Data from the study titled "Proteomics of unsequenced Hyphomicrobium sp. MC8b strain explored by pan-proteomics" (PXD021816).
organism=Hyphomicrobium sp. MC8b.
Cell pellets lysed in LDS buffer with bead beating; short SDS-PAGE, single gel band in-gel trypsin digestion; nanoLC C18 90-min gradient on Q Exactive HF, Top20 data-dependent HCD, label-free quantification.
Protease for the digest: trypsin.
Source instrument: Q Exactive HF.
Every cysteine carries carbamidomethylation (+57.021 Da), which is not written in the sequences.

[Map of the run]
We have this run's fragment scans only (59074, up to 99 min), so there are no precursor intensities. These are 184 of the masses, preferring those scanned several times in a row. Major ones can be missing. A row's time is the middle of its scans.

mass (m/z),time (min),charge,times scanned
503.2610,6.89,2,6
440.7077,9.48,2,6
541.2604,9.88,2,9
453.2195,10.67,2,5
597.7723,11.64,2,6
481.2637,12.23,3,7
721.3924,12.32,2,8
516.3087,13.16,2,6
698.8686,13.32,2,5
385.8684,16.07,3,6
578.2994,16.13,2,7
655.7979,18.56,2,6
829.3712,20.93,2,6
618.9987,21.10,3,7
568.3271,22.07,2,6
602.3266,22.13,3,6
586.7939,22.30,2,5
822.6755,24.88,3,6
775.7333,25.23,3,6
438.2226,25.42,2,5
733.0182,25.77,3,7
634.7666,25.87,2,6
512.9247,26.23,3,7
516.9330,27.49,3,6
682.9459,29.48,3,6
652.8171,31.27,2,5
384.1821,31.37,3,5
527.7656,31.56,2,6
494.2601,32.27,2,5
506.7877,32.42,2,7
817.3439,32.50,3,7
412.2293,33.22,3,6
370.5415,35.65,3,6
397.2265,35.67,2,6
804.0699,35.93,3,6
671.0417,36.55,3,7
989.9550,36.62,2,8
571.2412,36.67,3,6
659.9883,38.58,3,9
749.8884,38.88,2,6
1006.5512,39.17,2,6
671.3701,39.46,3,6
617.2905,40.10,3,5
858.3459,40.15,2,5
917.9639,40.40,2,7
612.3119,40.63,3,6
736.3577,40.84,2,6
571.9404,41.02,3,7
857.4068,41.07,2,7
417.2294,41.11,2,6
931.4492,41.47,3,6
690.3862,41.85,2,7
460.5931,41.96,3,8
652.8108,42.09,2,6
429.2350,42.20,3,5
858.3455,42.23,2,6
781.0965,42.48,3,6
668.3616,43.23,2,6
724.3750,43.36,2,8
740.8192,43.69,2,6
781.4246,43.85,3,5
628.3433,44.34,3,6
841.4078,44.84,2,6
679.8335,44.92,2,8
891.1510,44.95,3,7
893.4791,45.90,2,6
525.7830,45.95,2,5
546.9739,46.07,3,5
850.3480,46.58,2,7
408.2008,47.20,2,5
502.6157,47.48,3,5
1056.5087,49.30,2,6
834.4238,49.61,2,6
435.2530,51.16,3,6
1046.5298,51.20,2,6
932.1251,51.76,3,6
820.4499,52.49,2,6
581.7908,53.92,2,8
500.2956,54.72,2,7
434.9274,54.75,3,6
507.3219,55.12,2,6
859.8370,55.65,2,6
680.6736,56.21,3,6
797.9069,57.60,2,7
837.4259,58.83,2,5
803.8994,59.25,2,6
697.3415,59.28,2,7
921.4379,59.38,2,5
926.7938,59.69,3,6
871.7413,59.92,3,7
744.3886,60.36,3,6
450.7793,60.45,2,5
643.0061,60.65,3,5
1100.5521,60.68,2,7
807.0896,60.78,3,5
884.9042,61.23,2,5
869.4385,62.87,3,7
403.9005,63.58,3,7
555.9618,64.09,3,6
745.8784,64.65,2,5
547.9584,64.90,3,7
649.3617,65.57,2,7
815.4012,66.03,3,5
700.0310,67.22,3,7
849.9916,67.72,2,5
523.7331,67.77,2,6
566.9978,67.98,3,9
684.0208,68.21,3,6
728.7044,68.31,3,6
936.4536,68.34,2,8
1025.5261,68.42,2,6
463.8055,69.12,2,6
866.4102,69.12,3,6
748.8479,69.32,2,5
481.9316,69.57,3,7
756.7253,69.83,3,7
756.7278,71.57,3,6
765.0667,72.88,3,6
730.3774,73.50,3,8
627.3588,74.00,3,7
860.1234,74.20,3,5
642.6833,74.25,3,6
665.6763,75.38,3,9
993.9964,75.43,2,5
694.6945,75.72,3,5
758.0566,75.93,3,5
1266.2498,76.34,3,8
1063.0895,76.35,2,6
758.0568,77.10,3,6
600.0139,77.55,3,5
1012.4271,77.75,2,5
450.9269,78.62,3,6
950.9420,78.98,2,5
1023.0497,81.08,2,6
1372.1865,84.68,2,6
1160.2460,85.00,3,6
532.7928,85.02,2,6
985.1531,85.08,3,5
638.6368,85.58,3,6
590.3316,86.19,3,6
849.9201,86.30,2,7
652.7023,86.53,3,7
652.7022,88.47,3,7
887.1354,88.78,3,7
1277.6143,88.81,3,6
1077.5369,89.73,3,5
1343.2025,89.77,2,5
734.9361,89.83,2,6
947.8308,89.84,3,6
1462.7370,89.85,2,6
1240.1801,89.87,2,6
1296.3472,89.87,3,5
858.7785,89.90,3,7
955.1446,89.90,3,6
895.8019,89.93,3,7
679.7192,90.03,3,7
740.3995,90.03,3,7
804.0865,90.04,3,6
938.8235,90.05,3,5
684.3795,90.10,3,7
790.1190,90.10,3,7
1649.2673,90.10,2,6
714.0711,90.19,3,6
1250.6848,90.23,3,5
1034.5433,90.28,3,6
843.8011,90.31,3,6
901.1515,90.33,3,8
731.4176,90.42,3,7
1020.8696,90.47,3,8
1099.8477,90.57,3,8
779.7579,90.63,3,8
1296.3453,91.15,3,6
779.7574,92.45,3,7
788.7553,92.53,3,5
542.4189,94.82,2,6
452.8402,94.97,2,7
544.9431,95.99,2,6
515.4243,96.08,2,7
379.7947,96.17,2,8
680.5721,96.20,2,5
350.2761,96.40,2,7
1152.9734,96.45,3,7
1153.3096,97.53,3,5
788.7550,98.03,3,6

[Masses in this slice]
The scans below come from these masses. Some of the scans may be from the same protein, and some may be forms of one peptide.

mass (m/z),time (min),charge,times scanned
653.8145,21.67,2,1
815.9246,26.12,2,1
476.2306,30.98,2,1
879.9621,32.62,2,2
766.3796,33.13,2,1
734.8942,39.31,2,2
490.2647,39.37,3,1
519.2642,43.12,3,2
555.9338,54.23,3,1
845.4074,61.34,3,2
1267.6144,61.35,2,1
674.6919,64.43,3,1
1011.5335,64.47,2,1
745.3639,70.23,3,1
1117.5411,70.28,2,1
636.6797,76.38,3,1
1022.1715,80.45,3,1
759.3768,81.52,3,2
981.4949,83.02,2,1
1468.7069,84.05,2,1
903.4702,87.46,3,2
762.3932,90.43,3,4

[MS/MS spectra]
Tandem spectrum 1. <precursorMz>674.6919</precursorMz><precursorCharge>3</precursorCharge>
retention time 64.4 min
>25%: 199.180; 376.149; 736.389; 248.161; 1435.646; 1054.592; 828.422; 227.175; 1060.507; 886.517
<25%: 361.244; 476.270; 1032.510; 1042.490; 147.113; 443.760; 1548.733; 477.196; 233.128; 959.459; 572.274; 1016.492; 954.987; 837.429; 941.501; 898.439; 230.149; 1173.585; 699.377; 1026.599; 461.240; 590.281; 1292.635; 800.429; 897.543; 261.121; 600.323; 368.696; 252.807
Fragment ions: y1 (147.113); a2 (199.180); b2 (227.175); y2-H2O (230.149); int(PY-CO) (233.128); y2 (248.161); int(PY) (261.121); y3 (361.244); y6++ (368.696); int(PYD) (376.149); y4 (476.270); int(TPYD) (477.196); y10-NH3++ (590.281); y6 (736.389); y7 (837.429); y16++ (898.439); y17++ (954.987); a10 (1026.599); b10 (1054.592)
What it could be:
* ILAGDRVTVEMTPYDLTK - 99%
Protein: Translation initiation factor IF-1 (infA, A0A1I7NPZ7, Hyphomicrobium facile)

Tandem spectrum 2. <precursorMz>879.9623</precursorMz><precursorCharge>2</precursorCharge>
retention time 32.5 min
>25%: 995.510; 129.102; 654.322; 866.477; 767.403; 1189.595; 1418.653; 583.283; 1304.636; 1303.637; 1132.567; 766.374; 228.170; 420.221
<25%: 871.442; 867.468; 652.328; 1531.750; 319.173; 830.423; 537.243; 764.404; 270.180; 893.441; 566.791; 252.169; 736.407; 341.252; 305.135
Fragment ions: b2 (228.170); y3 (319.173); b3 (341.252); y4 (420.221); y10++ (566.791); y5 (583.283); y12++ (652.328); y6 (654.322); a7 (736.407); b7 (764.404); y14++ (766.374); y7 (767.403); y15++ (830.423); y8 (866.477); precursor-NH3++ (871.442); b8 (893.441); y9 (995.510); y10 (1132.567); y11 (1189.595); y12 (1303.637); y12 M+1 (1304.636); y13 (1418.653); y14 (1531.750)
What it could be:
* VKLDNGHEVIAYTSGR - 99%
Protein: Translation initiation factor IF-1 (infA, A0A1I7NPZ7, Hyphomicrobium facile)

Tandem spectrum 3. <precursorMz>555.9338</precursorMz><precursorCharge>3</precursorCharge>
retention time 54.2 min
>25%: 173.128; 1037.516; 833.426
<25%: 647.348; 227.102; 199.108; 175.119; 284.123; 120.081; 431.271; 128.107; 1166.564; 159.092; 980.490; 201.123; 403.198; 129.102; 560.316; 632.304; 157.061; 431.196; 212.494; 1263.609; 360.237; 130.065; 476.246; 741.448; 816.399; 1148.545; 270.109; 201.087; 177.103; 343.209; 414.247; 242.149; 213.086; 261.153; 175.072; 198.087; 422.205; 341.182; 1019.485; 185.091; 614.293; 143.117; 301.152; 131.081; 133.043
Fragment ions: none made
What it could be: unassigned

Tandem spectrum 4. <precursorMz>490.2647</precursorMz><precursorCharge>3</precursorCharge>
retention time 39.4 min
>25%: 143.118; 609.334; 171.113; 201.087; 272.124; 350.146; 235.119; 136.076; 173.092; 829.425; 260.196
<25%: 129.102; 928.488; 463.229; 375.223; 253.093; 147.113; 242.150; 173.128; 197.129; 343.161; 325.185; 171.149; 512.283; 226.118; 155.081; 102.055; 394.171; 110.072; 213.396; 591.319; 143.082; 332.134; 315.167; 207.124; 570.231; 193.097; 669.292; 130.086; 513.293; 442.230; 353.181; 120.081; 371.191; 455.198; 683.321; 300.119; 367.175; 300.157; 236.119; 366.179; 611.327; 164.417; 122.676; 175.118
Fragment ions: imm(E) (102.055); imm(H) (110.072); y1-H2O (129.102); y1-NH3 (130.086); imm(Y) (136.076); int(AA) (143.082); a2 (143.118); y1 (147.113); b2 (171.113); int(AE-CO) (173.092); int(AE) (201.087); int(PH-CO) (207.124); int(PH) (235.119); int(AAV) (242.150); int(HD) (253.093); y2 (260.196); int(AEA) (272.124); b3 (300.157); int(AEAA) (343.161); int(PHD) (350.146); b4-H2O (353.181); int(HDL) (366.179); b4 (371.191); y3 (375.223); b5 (442.230); int(PHDL) (463.229); y4 (512.283); y5-H2O (591.319); y5 (609.334); y7 (829.425); y8 (928.488)
What it could be:
* VAEAAVVGYPHDLK - 99%
Protein: Acetyl-coenzyme A synthetase (acsA, A0A1I7NTU4, Hyphomicrobium facile)

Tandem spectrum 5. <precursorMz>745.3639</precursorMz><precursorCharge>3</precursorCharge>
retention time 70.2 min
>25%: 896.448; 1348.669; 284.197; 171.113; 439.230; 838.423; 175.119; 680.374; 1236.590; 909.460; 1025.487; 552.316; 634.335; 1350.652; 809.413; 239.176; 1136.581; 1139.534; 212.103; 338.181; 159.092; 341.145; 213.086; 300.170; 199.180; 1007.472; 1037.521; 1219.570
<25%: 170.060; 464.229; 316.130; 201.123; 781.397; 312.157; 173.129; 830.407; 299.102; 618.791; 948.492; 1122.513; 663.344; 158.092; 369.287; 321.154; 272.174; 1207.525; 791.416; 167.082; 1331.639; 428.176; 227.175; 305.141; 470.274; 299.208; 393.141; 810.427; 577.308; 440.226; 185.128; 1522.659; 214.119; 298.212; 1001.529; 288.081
Fragment ions: y1-NH3 (158.092); imm(W) (159.092); b2 (171.113); y1 (175.119); int(AI) (185.128); int(II-CO) (199.180); int(NP) (212.103); int(II) (227.175); int(IW-CO) (272.174); b3 (284.197); int(AII) (298.212); int(IW) (300.170); int(WE) (316.130); y2-NH3 (321.154); y2 (338.181); int(PNE) (341.145); int(PNES) (428.176); y3 (439.230); y4 (552.316); y10++ (618.791); y5-NH3 (663.344); y5 (680.374); y6-H2O (791.416); y6 (809.413); y7 (896.448); y8-H2O (1007.472); y8 (1025.487); y9-NH3 (1122.513); y9 (1139.534); y10-NH3 (1219.570); y10 (1236.590); y11 (1350.652); y13 (1522.659)
What it could be:
* VAIIWEGDNPNESEQITYR - 99%
Protein: Acetyl-coenzyme A synthetase (acsA, A0A1I7NTU4, Hyphomicrobium facile)

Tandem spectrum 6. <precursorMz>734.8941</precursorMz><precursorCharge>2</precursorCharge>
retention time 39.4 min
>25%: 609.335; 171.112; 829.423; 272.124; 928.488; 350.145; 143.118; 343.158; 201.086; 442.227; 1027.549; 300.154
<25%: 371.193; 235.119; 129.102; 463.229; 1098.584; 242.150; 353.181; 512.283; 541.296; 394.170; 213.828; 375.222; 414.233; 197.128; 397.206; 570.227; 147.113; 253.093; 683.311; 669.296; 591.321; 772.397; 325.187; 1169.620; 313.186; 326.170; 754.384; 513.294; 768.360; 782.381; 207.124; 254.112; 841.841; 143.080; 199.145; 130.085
Same neutral mass as scan 4, at another charge and at about the same time. Shared peaks include that scan's b4, b5, y1, y3, y4, y5, y7 and y8.
Fragment ions: y1-H2O (129.102); y1-NH3 (130.085); int(AA) (143.080); a2 (143.118); y1 (147.113); b2 (171.112); int(VV) (199.145); int(AE) (201.086); int(PH-CO) (207.124); int(PH) (235.119); int(AAV) (242.150); int(HD) (253.093); int(AEA-H2O) (254.112); int(AEA) (272.124); b3 (300.154); int(AEAA) (343.158); int(PHD) (350.145); b4-H2O (353.181); b4 (371.193); y3 (375.222); a5 (414.233); b5 (442.227); int(PHDL) (463.229); y4 (512.283); b6 (541.296); y5-H2O (591.321); y5 (609.335); y6-H2O (754.384); y6 (772.397); y7 (829.423); y8 (928.488); y9 (1027.549); y10 (1098.584); y11 (1169.620)
What it could be:
* VAEAAVVGYPHDLK - 99%
Protein: Acetyl-coenzyme A synthetase (acsA, A0A1I7NTU4, Hyphomicrobium facile)

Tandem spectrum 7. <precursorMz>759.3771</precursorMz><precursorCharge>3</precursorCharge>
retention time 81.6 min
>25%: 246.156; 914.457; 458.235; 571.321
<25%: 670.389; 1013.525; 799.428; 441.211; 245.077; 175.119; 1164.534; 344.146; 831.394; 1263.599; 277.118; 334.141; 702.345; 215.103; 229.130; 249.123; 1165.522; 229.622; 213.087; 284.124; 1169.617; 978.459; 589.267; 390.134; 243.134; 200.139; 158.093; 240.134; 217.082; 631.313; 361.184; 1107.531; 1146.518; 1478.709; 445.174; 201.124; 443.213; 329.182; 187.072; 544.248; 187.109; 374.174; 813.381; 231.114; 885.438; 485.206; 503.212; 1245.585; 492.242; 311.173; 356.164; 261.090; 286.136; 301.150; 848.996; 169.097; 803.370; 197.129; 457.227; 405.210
Fragment ions: y1-NH3 (158.093); y1 (175.119); int(EG) (187.072); int(VD-CO) (187.109); b2 (200.139); int(PD) (213.087); int(VD) (215.103); int(DE-CO) (217.082); y2-NH3 (229.130); y4++ (229.622); int(LE) (243.134); int(DE) (245.077); y2 (246.156); int(EF-CO) (249.123); int(EM) (261.090); int(EF) (277.118); int(PDA) (284.124); b3-H2O (311.173); b3 (329.182); int(FEG) (334.141); int(VDE) (344.146); int(EML-H2O) (356.164); y3 (361.184); int(EML) (374.174); int(EEM) (390.134); y4-NH3 (441.211); int(VVDE) (443.213); int(DEVL) (457.227); y4 (458.235); y5 (571.321); b5 (589.267); y6 (670.389); b6 (702.345); y7 (799.428); b7-H2O (813.381); b7 (831.394); y8 (914.457); b8 (978.459); y9 (1013.525); b10-H2O (1146.518); b10 (1164.534); y11 (1169.617); b11-H2O (1245.585); b11 (1263.599)
What it could be:
* AKEEMLEFEGVVDEVLPDAR - 99%
Protein: Translation initiation factor IF-1 (infA, A0A1I7NPZ7, Hyphomicrobium facile)

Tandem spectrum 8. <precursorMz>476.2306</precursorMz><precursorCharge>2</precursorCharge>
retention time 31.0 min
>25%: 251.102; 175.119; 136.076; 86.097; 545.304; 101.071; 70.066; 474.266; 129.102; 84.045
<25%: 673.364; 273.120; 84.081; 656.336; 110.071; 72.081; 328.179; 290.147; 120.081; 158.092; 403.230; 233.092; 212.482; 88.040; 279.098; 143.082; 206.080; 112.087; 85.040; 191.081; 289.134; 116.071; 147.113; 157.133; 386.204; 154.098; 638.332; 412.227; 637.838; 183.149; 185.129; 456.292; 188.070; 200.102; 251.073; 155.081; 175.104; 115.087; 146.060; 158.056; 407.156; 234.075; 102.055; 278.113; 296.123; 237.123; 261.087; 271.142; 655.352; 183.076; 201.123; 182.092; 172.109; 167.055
Fragment ions: imm(Q-NH3) (84.045); imm(L/I) (86.097); a1 (88.040); imm(Q) (101.071); imm(R-NH3) (112.087); int(AA-CO) (115.087); imm(Y) (136.076); int(AA) (143.082); int(AL-CO) (157.133); y1-NH3 (158.092); int(QA-CO) (172.109); y1 (175.119); int(AL) (185.129); int(QA) (200.102); a2 (251.102); b2-H2O (261.087); int(QAA) (271.142); y2-NH3 (273.120); b2 (279.098); y2 (290.147); y6-H2O++ (328.179); y3-NH3 (386.204); y3 (403.230); b3 (407.156); y4 (474.266); y5 (545.304); y6-H2O (655.352); y6-NH3 (656.336); y6 (673.364)
What it could be:
* DYQAALDR - 99%
Protein: Membrane fusion protein, multidrug efflux system (SAMN04488557_3195, A0A1I7NSA7, Hyphomicrobium facile)

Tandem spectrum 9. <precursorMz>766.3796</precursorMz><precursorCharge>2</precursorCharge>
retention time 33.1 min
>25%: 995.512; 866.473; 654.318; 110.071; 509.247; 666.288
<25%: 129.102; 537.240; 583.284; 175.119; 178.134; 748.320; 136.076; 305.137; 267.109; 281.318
Against scan 2, the neutral mass is about 227.17 Da lighter. Shared peaks include scan 2's y5, y6, y8 and y9. Shifted by that mass: scan 2's b7 to 537.240 (b5 here), b8 to 666.288 (b6 here).
Fragment ions: imm(H) (110.071); imm(Y) (136.076); y1 (175.119); int(HE) (267.109); a5 (509.247); b5 (537.240); y5 (583.284); y6 (654.318); b6 (666.288); b7-NH3 (748.320); y8 (866.473); y9 (995.512)
What it could be:
* LDNGHEVIAYTSGR - 90%
Protein: Translation initiation factor IF-1 (infA, A0A1I7NPZ7, Hyphomicrobium facile)

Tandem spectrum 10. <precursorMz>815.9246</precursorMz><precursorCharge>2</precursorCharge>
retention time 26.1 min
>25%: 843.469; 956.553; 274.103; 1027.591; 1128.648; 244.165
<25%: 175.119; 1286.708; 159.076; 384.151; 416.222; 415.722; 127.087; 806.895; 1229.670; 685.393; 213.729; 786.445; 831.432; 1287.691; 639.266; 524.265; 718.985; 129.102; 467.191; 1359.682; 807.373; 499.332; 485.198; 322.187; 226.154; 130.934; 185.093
Fragment ions: y1-H2O (129.102); b2 (159.076); y2-H2O (226.154); y2 (244.165); b3 (274.103); b5-H2O (384.151); b6-H2O (485.198); y4 (499.332); y6 (685.393); y7 (786.445); y8 (843.469); y9 (956.553); y10 (1027.591); y11 (1128.648); y12 (1229.670); y13 (1286.708)
What it could be:
* TGDAGTTALGTGERVPK - 99%
Protein: Corrinoid adenosyltransferase (SAMN04488557_3625, A0A1I7NU80, Hyphomicrobium facile)

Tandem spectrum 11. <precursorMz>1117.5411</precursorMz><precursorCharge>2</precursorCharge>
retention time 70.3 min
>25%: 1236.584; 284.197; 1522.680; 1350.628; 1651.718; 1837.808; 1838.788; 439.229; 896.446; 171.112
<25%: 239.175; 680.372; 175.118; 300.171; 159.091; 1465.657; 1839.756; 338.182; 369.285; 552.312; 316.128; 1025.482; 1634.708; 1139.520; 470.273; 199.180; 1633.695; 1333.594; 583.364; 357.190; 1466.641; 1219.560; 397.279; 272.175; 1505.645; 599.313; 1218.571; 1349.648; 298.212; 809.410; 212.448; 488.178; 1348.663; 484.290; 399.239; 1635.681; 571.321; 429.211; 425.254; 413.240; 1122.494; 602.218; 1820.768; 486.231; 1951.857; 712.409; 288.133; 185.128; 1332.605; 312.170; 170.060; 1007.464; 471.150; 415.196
The same neutral mass as scan 5, at another charge and at about the same time. Recurring here: that scan's y5, y6, y7, y8, y9, y10, y11 and y13.
Fragment ions: imm(W) (159.091); b2 (171.112); y1 (175.118); int(AI) (185.128); int(IW-CO) (272.175); b3 (284.197); int(WE-CO) (288.133); int(AII) (298.212); int(IW) (300.171); int(WE) (316.128); y2 (338.182); a4 (369.285); b4 (397.279); int(IWE) (429.211); y3 (439.229); int(AIIW) (484.290); int(IWEG) (486.231); int(WEGD) (488.178); y4 (552.312); b5 (583.364); y5 (680.372); b6 (712.409); y6 (809.410); y7 (896.446); y8-H2O (1007.464); y8 (1025.482); y9-NH3 (1122.494); y9 (1139.520); y10-H2O (1218.571); y10-NH3 (1219.560); y10 (1236.584); y11-H2O (1332.605); y11-NH3 (1333.594); y11 (1350.628); y12 (1465.657); y13-NH3 (1505.645); y13 (1522.680); y14-H2O (1633.695); y14-NH3 (1634.708); y14 (1651.718); y15-NH3 (1820.768); y15 (1837.808)
What it could be:
* VAIIWEGDNPNESEQITYR - 99%
Protein: Acetyl-coenzyme A synthetase (acsA, A0A1I7NTU4, Hyphomicrobium facile)

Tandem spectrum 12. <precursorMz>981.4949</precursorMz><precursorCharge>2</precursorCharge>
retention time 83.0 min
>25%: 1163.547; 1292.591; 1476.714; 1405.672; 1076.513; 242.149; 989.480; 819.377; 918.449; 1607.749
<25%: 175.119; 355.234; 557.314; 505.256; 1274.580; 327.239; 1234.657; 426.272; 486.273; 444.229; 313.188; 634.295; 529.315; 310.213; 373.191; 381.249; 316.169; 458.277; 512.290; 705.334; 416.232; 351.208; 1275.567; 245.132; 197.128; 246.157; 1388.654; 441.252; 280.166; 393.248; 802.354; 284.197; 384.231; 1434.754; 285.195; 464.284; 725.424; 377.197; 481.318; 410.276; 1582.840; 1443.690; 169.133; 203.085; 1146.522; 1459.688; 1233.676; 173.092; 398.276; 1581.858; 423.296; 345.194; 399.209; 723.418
Fragment ions: y1 (175.119); int(MA) (203.085); b3 (242.149); int(LM) (245.132); y2 (246.157); int(GLL) (284.197); int(LMA) (316.169); a4 (327.239); b4 (355.234); y3 (377.197); a5 (458.277); b5 (486.273); y4 (505.256); a6 (529.315); b6 (557.314); y5 (634.295); y6 (705.334); y7-NH3 (802.354); y7 (819.377); y8 (918.449); y9 (989.480); y10 (1076.513); y11-NH3 (1146.522); y11 (1163.547); y12-H2O (1274.580); y12-NH3 (1275.567); y12 (1292.591); y13-NH3 (1388.654); y13 (1405.672); y14-NH3 (1459.688); y14 (1476.714); y15 (1607.749)
What it could be:
* AGLLMALESSAVNAEQMAR - 99%
Protein: Predicted Zn-dependent peptidase (SAMN04488557_2876, A0A1I7NQC7, Hyphomicrobium facile)

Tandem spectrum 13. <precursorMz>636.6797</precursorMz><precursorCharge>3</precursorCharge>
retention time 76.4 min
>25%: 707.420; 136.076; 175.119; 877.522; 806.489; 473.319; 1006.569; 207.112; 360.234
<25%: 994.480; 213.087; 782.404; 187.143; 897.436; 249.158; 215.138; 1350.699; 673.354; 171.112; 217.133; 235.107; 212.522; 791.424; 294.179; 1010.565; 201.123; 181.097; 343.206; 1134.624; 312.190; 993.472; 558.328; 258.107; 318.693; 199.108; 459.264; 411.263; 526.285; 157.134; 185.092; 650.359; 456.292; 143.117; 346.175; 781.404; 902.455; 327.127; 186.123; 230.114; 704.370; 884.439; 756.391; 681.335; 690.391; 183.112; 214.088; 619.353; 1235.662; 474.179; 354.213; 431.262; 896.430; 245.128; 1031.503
Fragment ions: imm(Y) (136.076); int(AV-CO) (143.117); int(AV) (171.112); y1 (175.119); int(PT-H2O) (181.097); int(GK) (186.123); int(TL-CO) (187.143); int(PT) (199.108); int(AY-CO) (207.112); int(TL) (215.138); a2 (217.133); int(TQ) (230.114); int(AY) (235.107); b2 (245.128); int(QE) (258.107); int(PTL-H2O) (294.179); int(PTL) (312.190); y5++ (318.693); y3-NH3 (343.206); b3 (346.175); y6++ (354.213); y3 (360.234); int(PTLV) (411.263); a4 (431.262); y4-NH3 (456.292); b4 (459.264); y4 (473.319); int(DTQE) (474.179); int(PTLVD) (526.285); b5 (558.328); y5-NH3 (619.353); b6 (673.354); y6-NH3 (690.391); y6 (707.420); b7-H2O (756.391); y7 (806.489); y8 (877.522); b8 (902.455); y9 (1006.569); b9 (1031.503); y10 (1134.624); y11 (1235.662); y12 (1350.699)
What it could be:
* FPTLVDTQEAVAYLGKR - 99%

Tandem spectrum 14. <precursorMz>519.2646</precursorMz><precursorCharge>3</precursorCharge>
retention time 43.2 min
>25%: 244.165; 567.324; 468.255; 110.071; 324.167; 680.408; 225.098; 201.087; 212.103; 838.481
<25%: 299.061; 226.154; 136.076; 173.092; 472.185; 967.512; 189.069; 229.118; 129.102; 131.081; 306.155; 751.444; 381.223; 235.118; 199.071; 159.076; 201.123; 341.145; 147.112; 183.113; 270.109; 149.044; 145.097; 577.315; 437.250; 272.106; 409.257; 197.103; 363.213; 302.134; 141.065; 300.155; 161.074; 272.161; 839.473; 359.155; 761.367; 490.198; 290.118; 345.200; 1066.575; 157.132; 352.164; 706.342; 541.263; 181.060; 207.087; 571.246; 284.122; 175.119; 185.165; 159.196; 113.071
Fragment ions: imm(H) (110.071); y1-H2O (129.102); int(GT-CO) (131.081); int(GT-H2O) (141.065); int(TA-CO) (145.097); y1 (147.112); int(GT) (159.076); a2 (161.074); int(TA) (173.092); b2 (189.069); int(SH-CO) (197.103); int(AE) (201.087); int(EV-CO) (201.123); int(SH-H2O) (207.087); int(SH) (225.098); y2-H2O (226.154); int(EV) (229.118); int(HP) (235.118); y2 (244.165); b3-H2O (272.106); int(SAL) (272.161); int(TAE-H2O) (284.122); b3 (290.118); int(AEV) (300.155); int(TAE) (302.134); int(VSH-H2O) (306.155); int(VSH) (324.167); int(GTAE) (359.155); y3-H2O (363.213); y3 (381.223); int(LVSH) (437.250); y4 (468.255); b5-H2O (472.185); b5 (490.198); y5 (567.324); y6 (680.408); y7 (751.444); y8 (838.481); y9 (967.512)
What it could be:
* MGTAEVESALVSHPK - 99%
Protein: Acetyl-coenzyme A synthetase (acsA, A0A1I7NTU4, Hyphomicrobium facile)

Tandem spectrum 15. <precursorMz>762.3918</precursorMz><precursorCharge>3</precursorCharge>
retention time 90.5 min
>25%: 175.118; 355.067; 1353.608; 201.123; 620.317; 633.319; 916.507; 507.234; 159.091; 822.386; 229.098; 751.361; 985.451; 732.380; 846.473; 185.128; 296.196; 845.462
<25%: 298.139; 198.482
Fragment ions: y1 (175.118); int(LA) (185.128); b2 (201.123); int(PM) (229.098); b3-H2O (296.196); int(PEA) (298.139); y4 (507.234); y5 (620.317); y6 (751.361); y7 (822.386); y8 (985.451); y12 (1353.608)
What it could be:
* VTIYLPMIPEAAYAMLACTR picked at isotope +1 - 90%
Protein: Acetyl-coenzyme A synthetase (acsA, A0A1I7NTU4, Hyphomicrobium facile)

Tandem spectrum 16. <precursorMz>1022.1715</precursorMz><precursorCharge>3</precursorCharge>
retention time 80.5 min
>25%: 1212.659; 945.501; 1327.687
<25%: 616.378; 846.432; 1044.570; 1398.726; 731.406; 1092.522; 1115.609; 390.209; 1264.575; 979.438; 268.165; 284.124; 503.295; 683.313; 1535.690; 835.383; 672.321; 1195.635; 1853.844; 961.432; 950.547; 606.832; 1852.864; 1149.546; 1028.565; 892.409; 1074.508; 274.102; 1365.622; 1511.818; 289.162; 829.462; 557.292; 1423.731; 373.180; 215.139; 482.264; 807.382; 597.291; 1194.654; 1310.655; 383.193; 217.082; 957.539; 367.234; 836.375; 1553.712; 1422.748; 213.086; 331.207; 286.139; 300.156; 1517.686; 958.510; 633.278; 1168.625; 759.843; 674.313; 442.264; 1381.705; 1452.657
Fragment ions: int(DP) (213.086); int(TL) (215.139); int(DT) (217.082); int(PAV) (268.165); int(GDT) (274.102); int(DPA) (284.124); int(LGD) (286.139); y2 (289.162); int(PAVV) (367.234); y3-NH3 (373.180); int(DPAV) (383.193); y3 (390.209); b4 (442.264); int(PAVVD) (482.264); y4 (503.295); b5 (557.292); int(PAVVDD) (597.291); y11++ (606.832); y5 (616.378); b6 (672.321); y6 (731.406); y7 (846.432); y8 (945.501); y9 (1044.570); y10 (1115.609); y11-H2O (1194.654); y11-NH3 (1195.635); y11 (1212.659); y12-NH3 (1310.655); y12 (1327.687)
What it could be:
* KIAEDDFGSLGDTSTLSDPAVVDDLITNR - 99%
Protein: Acetyl-coenzyme A synthetase (acsA, A0A1I7NTU4, Hyphomicrobium facile)

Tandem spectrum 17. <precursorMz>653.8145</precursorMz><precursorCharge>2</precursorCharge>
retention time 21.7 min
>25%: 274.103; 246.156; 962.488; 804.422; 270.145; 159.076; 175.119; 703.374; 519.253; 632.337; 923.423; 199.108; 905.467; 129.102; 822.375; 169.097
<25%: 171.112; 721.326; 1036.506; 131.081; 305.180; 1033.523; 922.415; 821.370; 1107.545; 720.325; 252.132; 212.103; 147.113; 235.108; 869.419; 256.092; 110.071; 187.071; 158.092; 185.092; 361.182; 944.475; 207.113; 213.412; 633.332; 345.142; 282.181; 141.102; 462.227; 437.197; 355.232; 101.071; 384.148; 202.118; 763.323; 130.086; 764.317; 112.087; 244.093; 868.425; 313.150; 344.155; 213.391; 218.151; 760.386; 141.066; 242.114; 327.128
Relative to scan 10, the neutral mass is about 324.22 Da lighter. Shared peaks include that scan's b2 and b3. Moved by the same mass: that scan's y6 to 361.182 (y3 here), y7 to 462.227 (y4 here), y8 to 519.253 (y5 here), y9 to 632.337 (y6 here), y10 to 703.374 (y7 here).
Fragment ions: imm(R-NH3) (112.087); a2 (131.081); b2-H2O (141.066); y1-NH3 (158.092); b2 (159.076); int(LG) (171.112); y1 (175.119); int(DA) (187.071); int(GDA) (244.093); b3-H2O (256.092); b3 (274.103); b4-H2O (327.128); y3-NH3 (344.155); b4 (345.142); y3 (361.182); b5-H2O (384.148); y4 (462.227); y5 (519.253); y6 (632.337); y7 (703.374); y8 (804.422); y9 (905.467); y10-H2O (944.475); y10 (962.488); y11 (1033.523)
What it could be:
* TGDAGTTALGTGER - 99%
Protein: Corrinoid adenosyltransferase (SAMN04488557_3625, A0A1I7NU80, Hyphomicrobium facile)

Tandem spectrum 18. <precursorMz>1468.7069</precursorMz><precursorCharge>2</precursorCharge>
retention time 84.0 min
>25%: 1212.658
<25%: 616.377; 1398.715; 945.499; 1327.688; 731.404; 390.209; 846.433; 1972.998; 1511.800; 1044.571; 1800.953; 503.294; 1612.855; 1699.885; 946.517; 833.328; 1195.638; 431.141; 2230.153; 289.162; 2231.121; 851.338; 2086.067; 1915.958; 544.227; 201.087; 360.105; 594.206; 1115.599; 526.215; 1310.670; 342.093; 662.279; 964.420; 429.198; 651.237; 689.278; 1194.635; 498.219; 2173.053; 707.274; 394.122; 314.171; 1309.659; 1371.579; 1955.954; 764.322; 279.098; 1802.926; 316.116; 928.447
Against scan 16, the neutral mass is about 128.09 Da lighter. The peaks in common include scan 16's y5, y6, y7, y8, y9, y10, y11 and y12. Shifted by that mass: scan 16's b4 to 314.171 (b3 here), b5 to 429.198 (b4 here), b6 to 544.227 (b5 here).
Fragment ions: int(AE) (201.087); y2 (289.162); b3 (314.171); int(AED) (316.116); int(EDD-H2O) (342.093); int(EDD) (360.105); y3 (390.209); b4 (429.198); int(AEDD) (431.141); y4 (503.294); b5-H2O (526.215); b5 (544.227); y5 (616.377); y6 (731.404); y7 (846.433); y8 (945.499); y9 (1044.571); y10 (1115.599); y11-NH3 (1195.638); y11 (1212.658); y12-NH3 (1310.670); y12 (1327.688)
What it could be:
* IAEDDFGSLGDTSTLSDPAVVDDLITNR - 99%
Protein: Acetyl-coenzyme A synthetase (acsA, A0A1I7NTU4, Hyphomicrobium facile)

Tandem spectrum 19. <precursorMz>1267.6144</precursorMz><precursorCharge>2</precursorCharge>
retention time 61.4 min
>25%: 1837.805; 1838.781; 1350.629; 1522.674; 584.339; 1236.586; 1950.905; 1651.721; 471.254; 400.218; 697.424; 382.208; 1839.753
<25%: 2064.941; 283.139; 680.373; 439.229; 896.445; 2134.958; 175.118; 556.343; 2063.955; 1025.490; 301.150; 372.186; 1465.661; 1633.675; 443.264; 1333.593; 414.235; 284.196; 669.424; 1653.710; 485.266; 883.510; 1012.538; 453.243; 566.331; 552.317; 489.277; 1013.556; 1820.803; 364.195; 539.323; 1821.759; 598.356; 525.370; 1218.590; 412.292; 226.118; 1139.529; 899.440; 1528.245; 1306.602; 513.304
Relative to scan 5, the neutral mass is about 300.14 Da heavier. The peaks in common include that scan's y4, y5, y7, y8, y9, y10, y11 and y13. Shifted by that mass: that scan's b2 to 471.254 (b5 here), b3 to 584.339 (b6 here).
Fragment ions: y1 (175.118); b3-H2O (283.139); int(VAI) (284.196); b3 (301.150); b4-H2O (382.208); b4 (400.218); int(KVAI) (412.292); int(DKVA) (414.235); y3 (439.229); a5 (443.264); b5-H2O (453.243); b5 (471.254); y4 (552.317); a6 (556.343); b6-H2O (566.331); b6 (584.339); y5 (680.373); b7 (697.424); b8 (883.510); y7 (896.445); b9 (1012.538); y8 (1025.490); y9 (1139.529); y10-H2O (1218.590); y10 (1236.586); y11-NH3 (1333.593); y11 (1350.629); y12 (1465.661); y13 (1522.674); y14 (1651.721); y15 (1837.805); y16 (1950.905); y17 (2063.955); y17 M+1 (2064.941)
What it could be:
* GDKVAIIWEGDNPNESEQITYR - 99%
Protein: Acetyl-coenzyme A synthetase (acsA, A0A1I7NTU4, Hyphomicrobium facile)

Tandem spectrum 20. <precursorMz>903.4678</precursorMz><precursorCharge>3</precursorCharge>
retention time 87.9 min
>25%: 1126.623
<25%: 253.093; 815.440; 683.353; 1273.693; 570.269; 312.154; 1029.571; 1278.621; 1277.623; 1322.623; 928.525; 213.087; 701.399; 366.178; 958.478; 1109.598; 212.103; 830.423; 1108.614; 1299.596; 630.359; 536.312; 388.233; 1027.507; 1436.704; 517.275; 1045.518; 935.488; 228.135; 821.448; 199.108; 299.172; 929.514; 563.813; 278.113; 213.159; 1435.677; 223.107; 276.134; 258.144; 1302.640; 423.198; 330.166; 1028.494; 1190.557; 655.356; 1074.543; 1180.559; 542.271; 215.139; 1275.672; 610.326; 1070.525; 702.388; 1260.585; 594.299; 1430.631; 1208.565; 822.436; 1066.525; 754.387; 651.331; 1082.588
Fragment ions: int(PT) (199.108); b4++ (212.103); int(TL) (215.139); int(NL) (228.135); b2 (253.093); int(FQ) (276.134); int(YN) (278.113); int(LNA) (299.172); b3 (366.178); y3 (388.233); b4 (423.198); y4 (517.275); a5 (542.271); y10++ (563.813); b5 (570.269); y5 (630.359); a6 (655.356); b6 (683.353); y6 (701.399); y7 (815.440); b7 (830.423); y8 (928.525); b8 (958.478); b9-H2O (1027.507); b9-NH3 (1028.494); y9 (1029.571); b9 (1045.518); y10-H2O (1108.614); y10-NH3 (1109.598); y10 (1126.623); b10-H2O (1190.557); b10 (1208.565); y11 (1273.693); b11 (1322.623)
What it could be:
* DHIGFIFQSYNLFPTLNALENVR - 99%

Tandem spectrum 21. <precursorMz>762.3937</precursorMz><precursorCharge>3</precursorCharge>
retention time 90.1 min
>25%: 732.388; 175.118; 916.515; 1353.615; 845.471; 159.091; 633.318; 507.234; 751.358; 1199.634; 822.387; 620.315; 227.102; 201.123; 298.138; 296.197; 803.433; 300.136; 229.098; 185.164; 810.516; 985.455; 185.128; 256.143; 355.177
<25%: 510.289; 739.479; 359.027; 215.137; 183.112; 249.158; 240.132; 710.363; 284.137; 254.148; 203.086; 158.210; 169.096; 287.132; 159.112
Fragment ions: y1 (175.118); b2-H2O (183.112); b2 (201.123); b3-H2O (296.197); int(PEA) (298.138); y4 (507.234); y5 (620.315); y6 (751.358); y7 (822.387); y8 (985.455); y12 (1353.615)
What it could be:
* VTIYLPMIPEAAYAMLACTR picked at isotope +1 - 90%
Protein: Acetyl-coenzyme A synthetase (acsA, A0A1I7NTU4, Hyphomicrobium facile)

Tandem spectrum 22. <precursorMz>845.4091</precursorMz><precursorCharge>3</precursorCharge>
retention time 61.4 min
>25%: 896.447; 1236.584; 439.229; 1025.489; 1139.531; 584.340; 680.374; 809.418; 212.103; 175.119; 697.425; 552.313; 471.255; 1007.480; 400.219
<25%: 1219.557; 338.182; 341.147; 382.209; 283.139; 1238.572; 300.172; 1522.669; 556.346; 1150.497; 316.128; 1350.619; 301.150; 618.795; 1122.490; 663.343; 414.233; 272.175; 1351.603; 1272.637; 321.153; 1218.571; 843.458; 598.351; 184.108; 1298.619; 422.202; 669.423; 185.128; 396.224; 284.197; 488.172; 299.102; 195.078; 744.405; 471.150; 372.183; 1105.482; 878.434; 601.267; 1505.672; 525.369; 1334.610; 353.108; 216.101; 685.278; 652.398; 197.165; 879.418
Same neutral mass as scan 19, at another charge and at about the same time. Shared peaks include that scan's y4, y5, y7, y8, y9, y10, y11 and y13.
Fragment ions: y1 (175.119); int(NP-CO) (184.108); int(AI) (185.128); int(NP) (212.103); int(IW-CO) (272.175); b3-H2O (283.139); int(VAI) (284.197); int(IW) (300.172); b3 (301.150); int(WE) (316.128); y2-NH3 (321.153); y2 (338.182); int(PNE) (341.147); b4-H2O (382.209); b4 (400.219); int(DKVA) (414.233); y3-NH3 (422.202); y3 (439.229); b5 (471.255); y4 (552.313); a6 (556.346); b6 (584.340); y10++ (618.795); y5-NH3 (663.343); y5 (680.374); int(PNESEQ) (685.278); b7 (697.425); y6 (809.418); y7-H2O (878.434); y7-NH3 (879.418); y7 (896.447); y8-H2O (1007.480); y8 (1025.489); y9 (1139.531); y10-H2O (1218.571); y10-NH3 (1219.557); y10 (1236.584); y11 (1350.619); y13 (1522.669)
What it could be:
* GDKVAIIWEGDNPNESEQITYR - 99%
Protein: Acetyl-coenzyme A synthetase (acsA, A0A1I7NTU4, Hyphomicrobium facile)

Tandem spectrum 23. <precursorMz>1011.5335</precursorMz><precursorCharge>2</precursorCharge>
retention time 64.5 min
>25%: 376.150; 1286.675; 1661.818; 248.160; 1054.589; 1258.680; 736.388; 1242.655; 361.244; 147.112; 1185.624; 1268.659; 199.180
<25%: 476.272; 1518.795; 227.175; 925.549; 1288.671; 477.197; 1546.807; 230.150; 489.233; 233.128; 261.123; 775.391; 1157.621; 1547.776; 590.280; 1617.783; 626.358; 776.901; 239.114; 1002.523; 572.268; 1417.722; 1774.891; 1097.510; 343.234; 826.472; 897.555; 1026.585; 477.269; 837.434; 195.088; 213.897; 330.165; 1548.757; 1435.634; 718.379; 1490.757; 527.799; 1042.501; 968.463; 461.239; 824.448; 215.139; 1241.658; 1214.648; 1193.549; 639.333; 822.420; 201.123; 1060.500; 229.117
The same neutral mass as scan 1, in a different charge state and at about the same time. The peaks in common include scan 1's b2, b10, y1, y2, y3, y4, y6 and y7.
Fragment ions: y1 (147.112); a2 (199.180); int(VT) (201.123); int(LT) (215.139); b2 (227.175); int(VE) (229.117); y2-H2O (230.150); int(PY-CO) (233.128); y2 (248.160); int(PY) (261.123); int(TVE) (330.165); y3-H2O (343.234); y3 (361.244); int(PYD) (376.150); y4 (476.272); int(TPYD) (477.197); int(PYDL) (489.233); b10++ (527.799); y10-NH3++ (590.280); b6 (626.358); y5 (639.333); y6-H2O (718.379); y6 (736.388); y13++ (776.901); b15-H2O++ (822.420); b8 (826.472); y7 (837.434); a9 (897.555); b9 (925.549); y8 (968.463); precursor-H2O++ (1002.523); b10 (1054.589); y9 (1097.510); b11 (1185.624); a12 (1258.680); b12-H2O (1268.659); b12 (1286.675); a14 (1518.795); b14 (1546.807); b15 (1661.818); b16 (1774.891)
What it could be:
* ILAGDRVTVEMTPYDLTK - 99%
Protein: Translation initiation factor IF-1 (infA, A0A1I7NPZ7, Hyphomicrobium facile)

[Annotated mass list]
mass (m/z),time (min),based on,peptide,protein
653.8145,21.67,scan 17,TGDAGTTALGTGER,Corrinoid adenosyltransferase (A0A1I7NU80)
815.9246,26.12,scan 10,TGDAGTTALGTGERVPK,Corrinoid adenosyltransferase (A0A1I7NU80)
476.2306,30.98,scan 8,DYQAALDR,"Membrane fusion protein, multidrug efflux system (A0A1I7NSA7)"
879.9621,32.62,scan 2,VKLDNGHEVIAYTSGR,infA
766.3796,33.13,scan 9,LDNGHEVIAYTSGR,infA
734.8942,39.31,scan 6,VAEAAVVGYPHDLK,acsA
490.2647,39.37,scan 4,VAEAAVVGYPHDLK,acsA
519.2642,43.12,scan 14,MGTAEVESALVSHPK,acsA
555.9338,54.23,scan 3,unassigned,-
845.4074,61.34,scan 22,GDKVAIIWEGDNPNESEQITYR,acsA
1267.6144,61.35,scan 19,GDKVAIIWEGDNPNESEQITYR,acsA
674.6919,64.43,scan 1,ILAGDRVTVEMTPYDLTK,infA
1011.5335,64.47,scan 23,ILAGDRVTVEMTPYDLTK,infA
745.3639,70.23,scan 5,VAIIWEGDNPNESEQITYR,acsA
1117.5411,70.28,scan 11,VAIIWEGDNPNESEQITYR,acsA
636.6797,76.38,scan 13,FPTLVDTQEAVAYLGKR,-
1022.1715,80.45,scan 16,KIAEDDFGSLGDTSTLSDPAVVDDLITNR,acsA
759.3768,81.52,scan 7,AKEEMLEFEGVVDEVLPDAR,infA
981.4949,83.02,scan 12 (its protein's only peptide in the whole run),AGLLMALESSAVNAEQMAR,Predicted Zn-dependent peptidase (A0A1I7NQC7) (rests on one peptide)
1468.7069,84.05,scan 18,IAEDDFGSLGDTSTLSDPAVVDDLITNR,acsA
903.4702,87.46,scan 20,DHIGFIFQSYNLFPTLNALENVR,-
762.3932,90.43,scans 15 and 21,VTIYLPMIPEAAYAMLACTR picked at isotope +1,acsA

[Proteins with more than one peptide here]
- Scans 1, 2, 7, 9 and 23: 4 peptides of Translation initiation factor IF-1 (infA, A0A1I7NPZ7, Hyphomicrobium facile). These scans cover residues 2-21, 24-39 and 47-64 of its 100 residues.
- Scans 4, 5, 6, 11, 14, 15, 16, 18, 19, 21 and 22: 7 peptides of Acetyl-coenzyme A synthetase (acsA, A0A1I7NTU4, Hyphomicrobium facile). These scans cover residues 89-110, 134-153, 524-552 and 614-642 of its 648 residues.
- Scans 10 and 17: 2 peptides of Corrinoid adenosyltransferase (SAMN04488557_3625, A0A1I7NU80, Hyphomicrobium facile). These scans cover residues 11-27 of its 193 residues.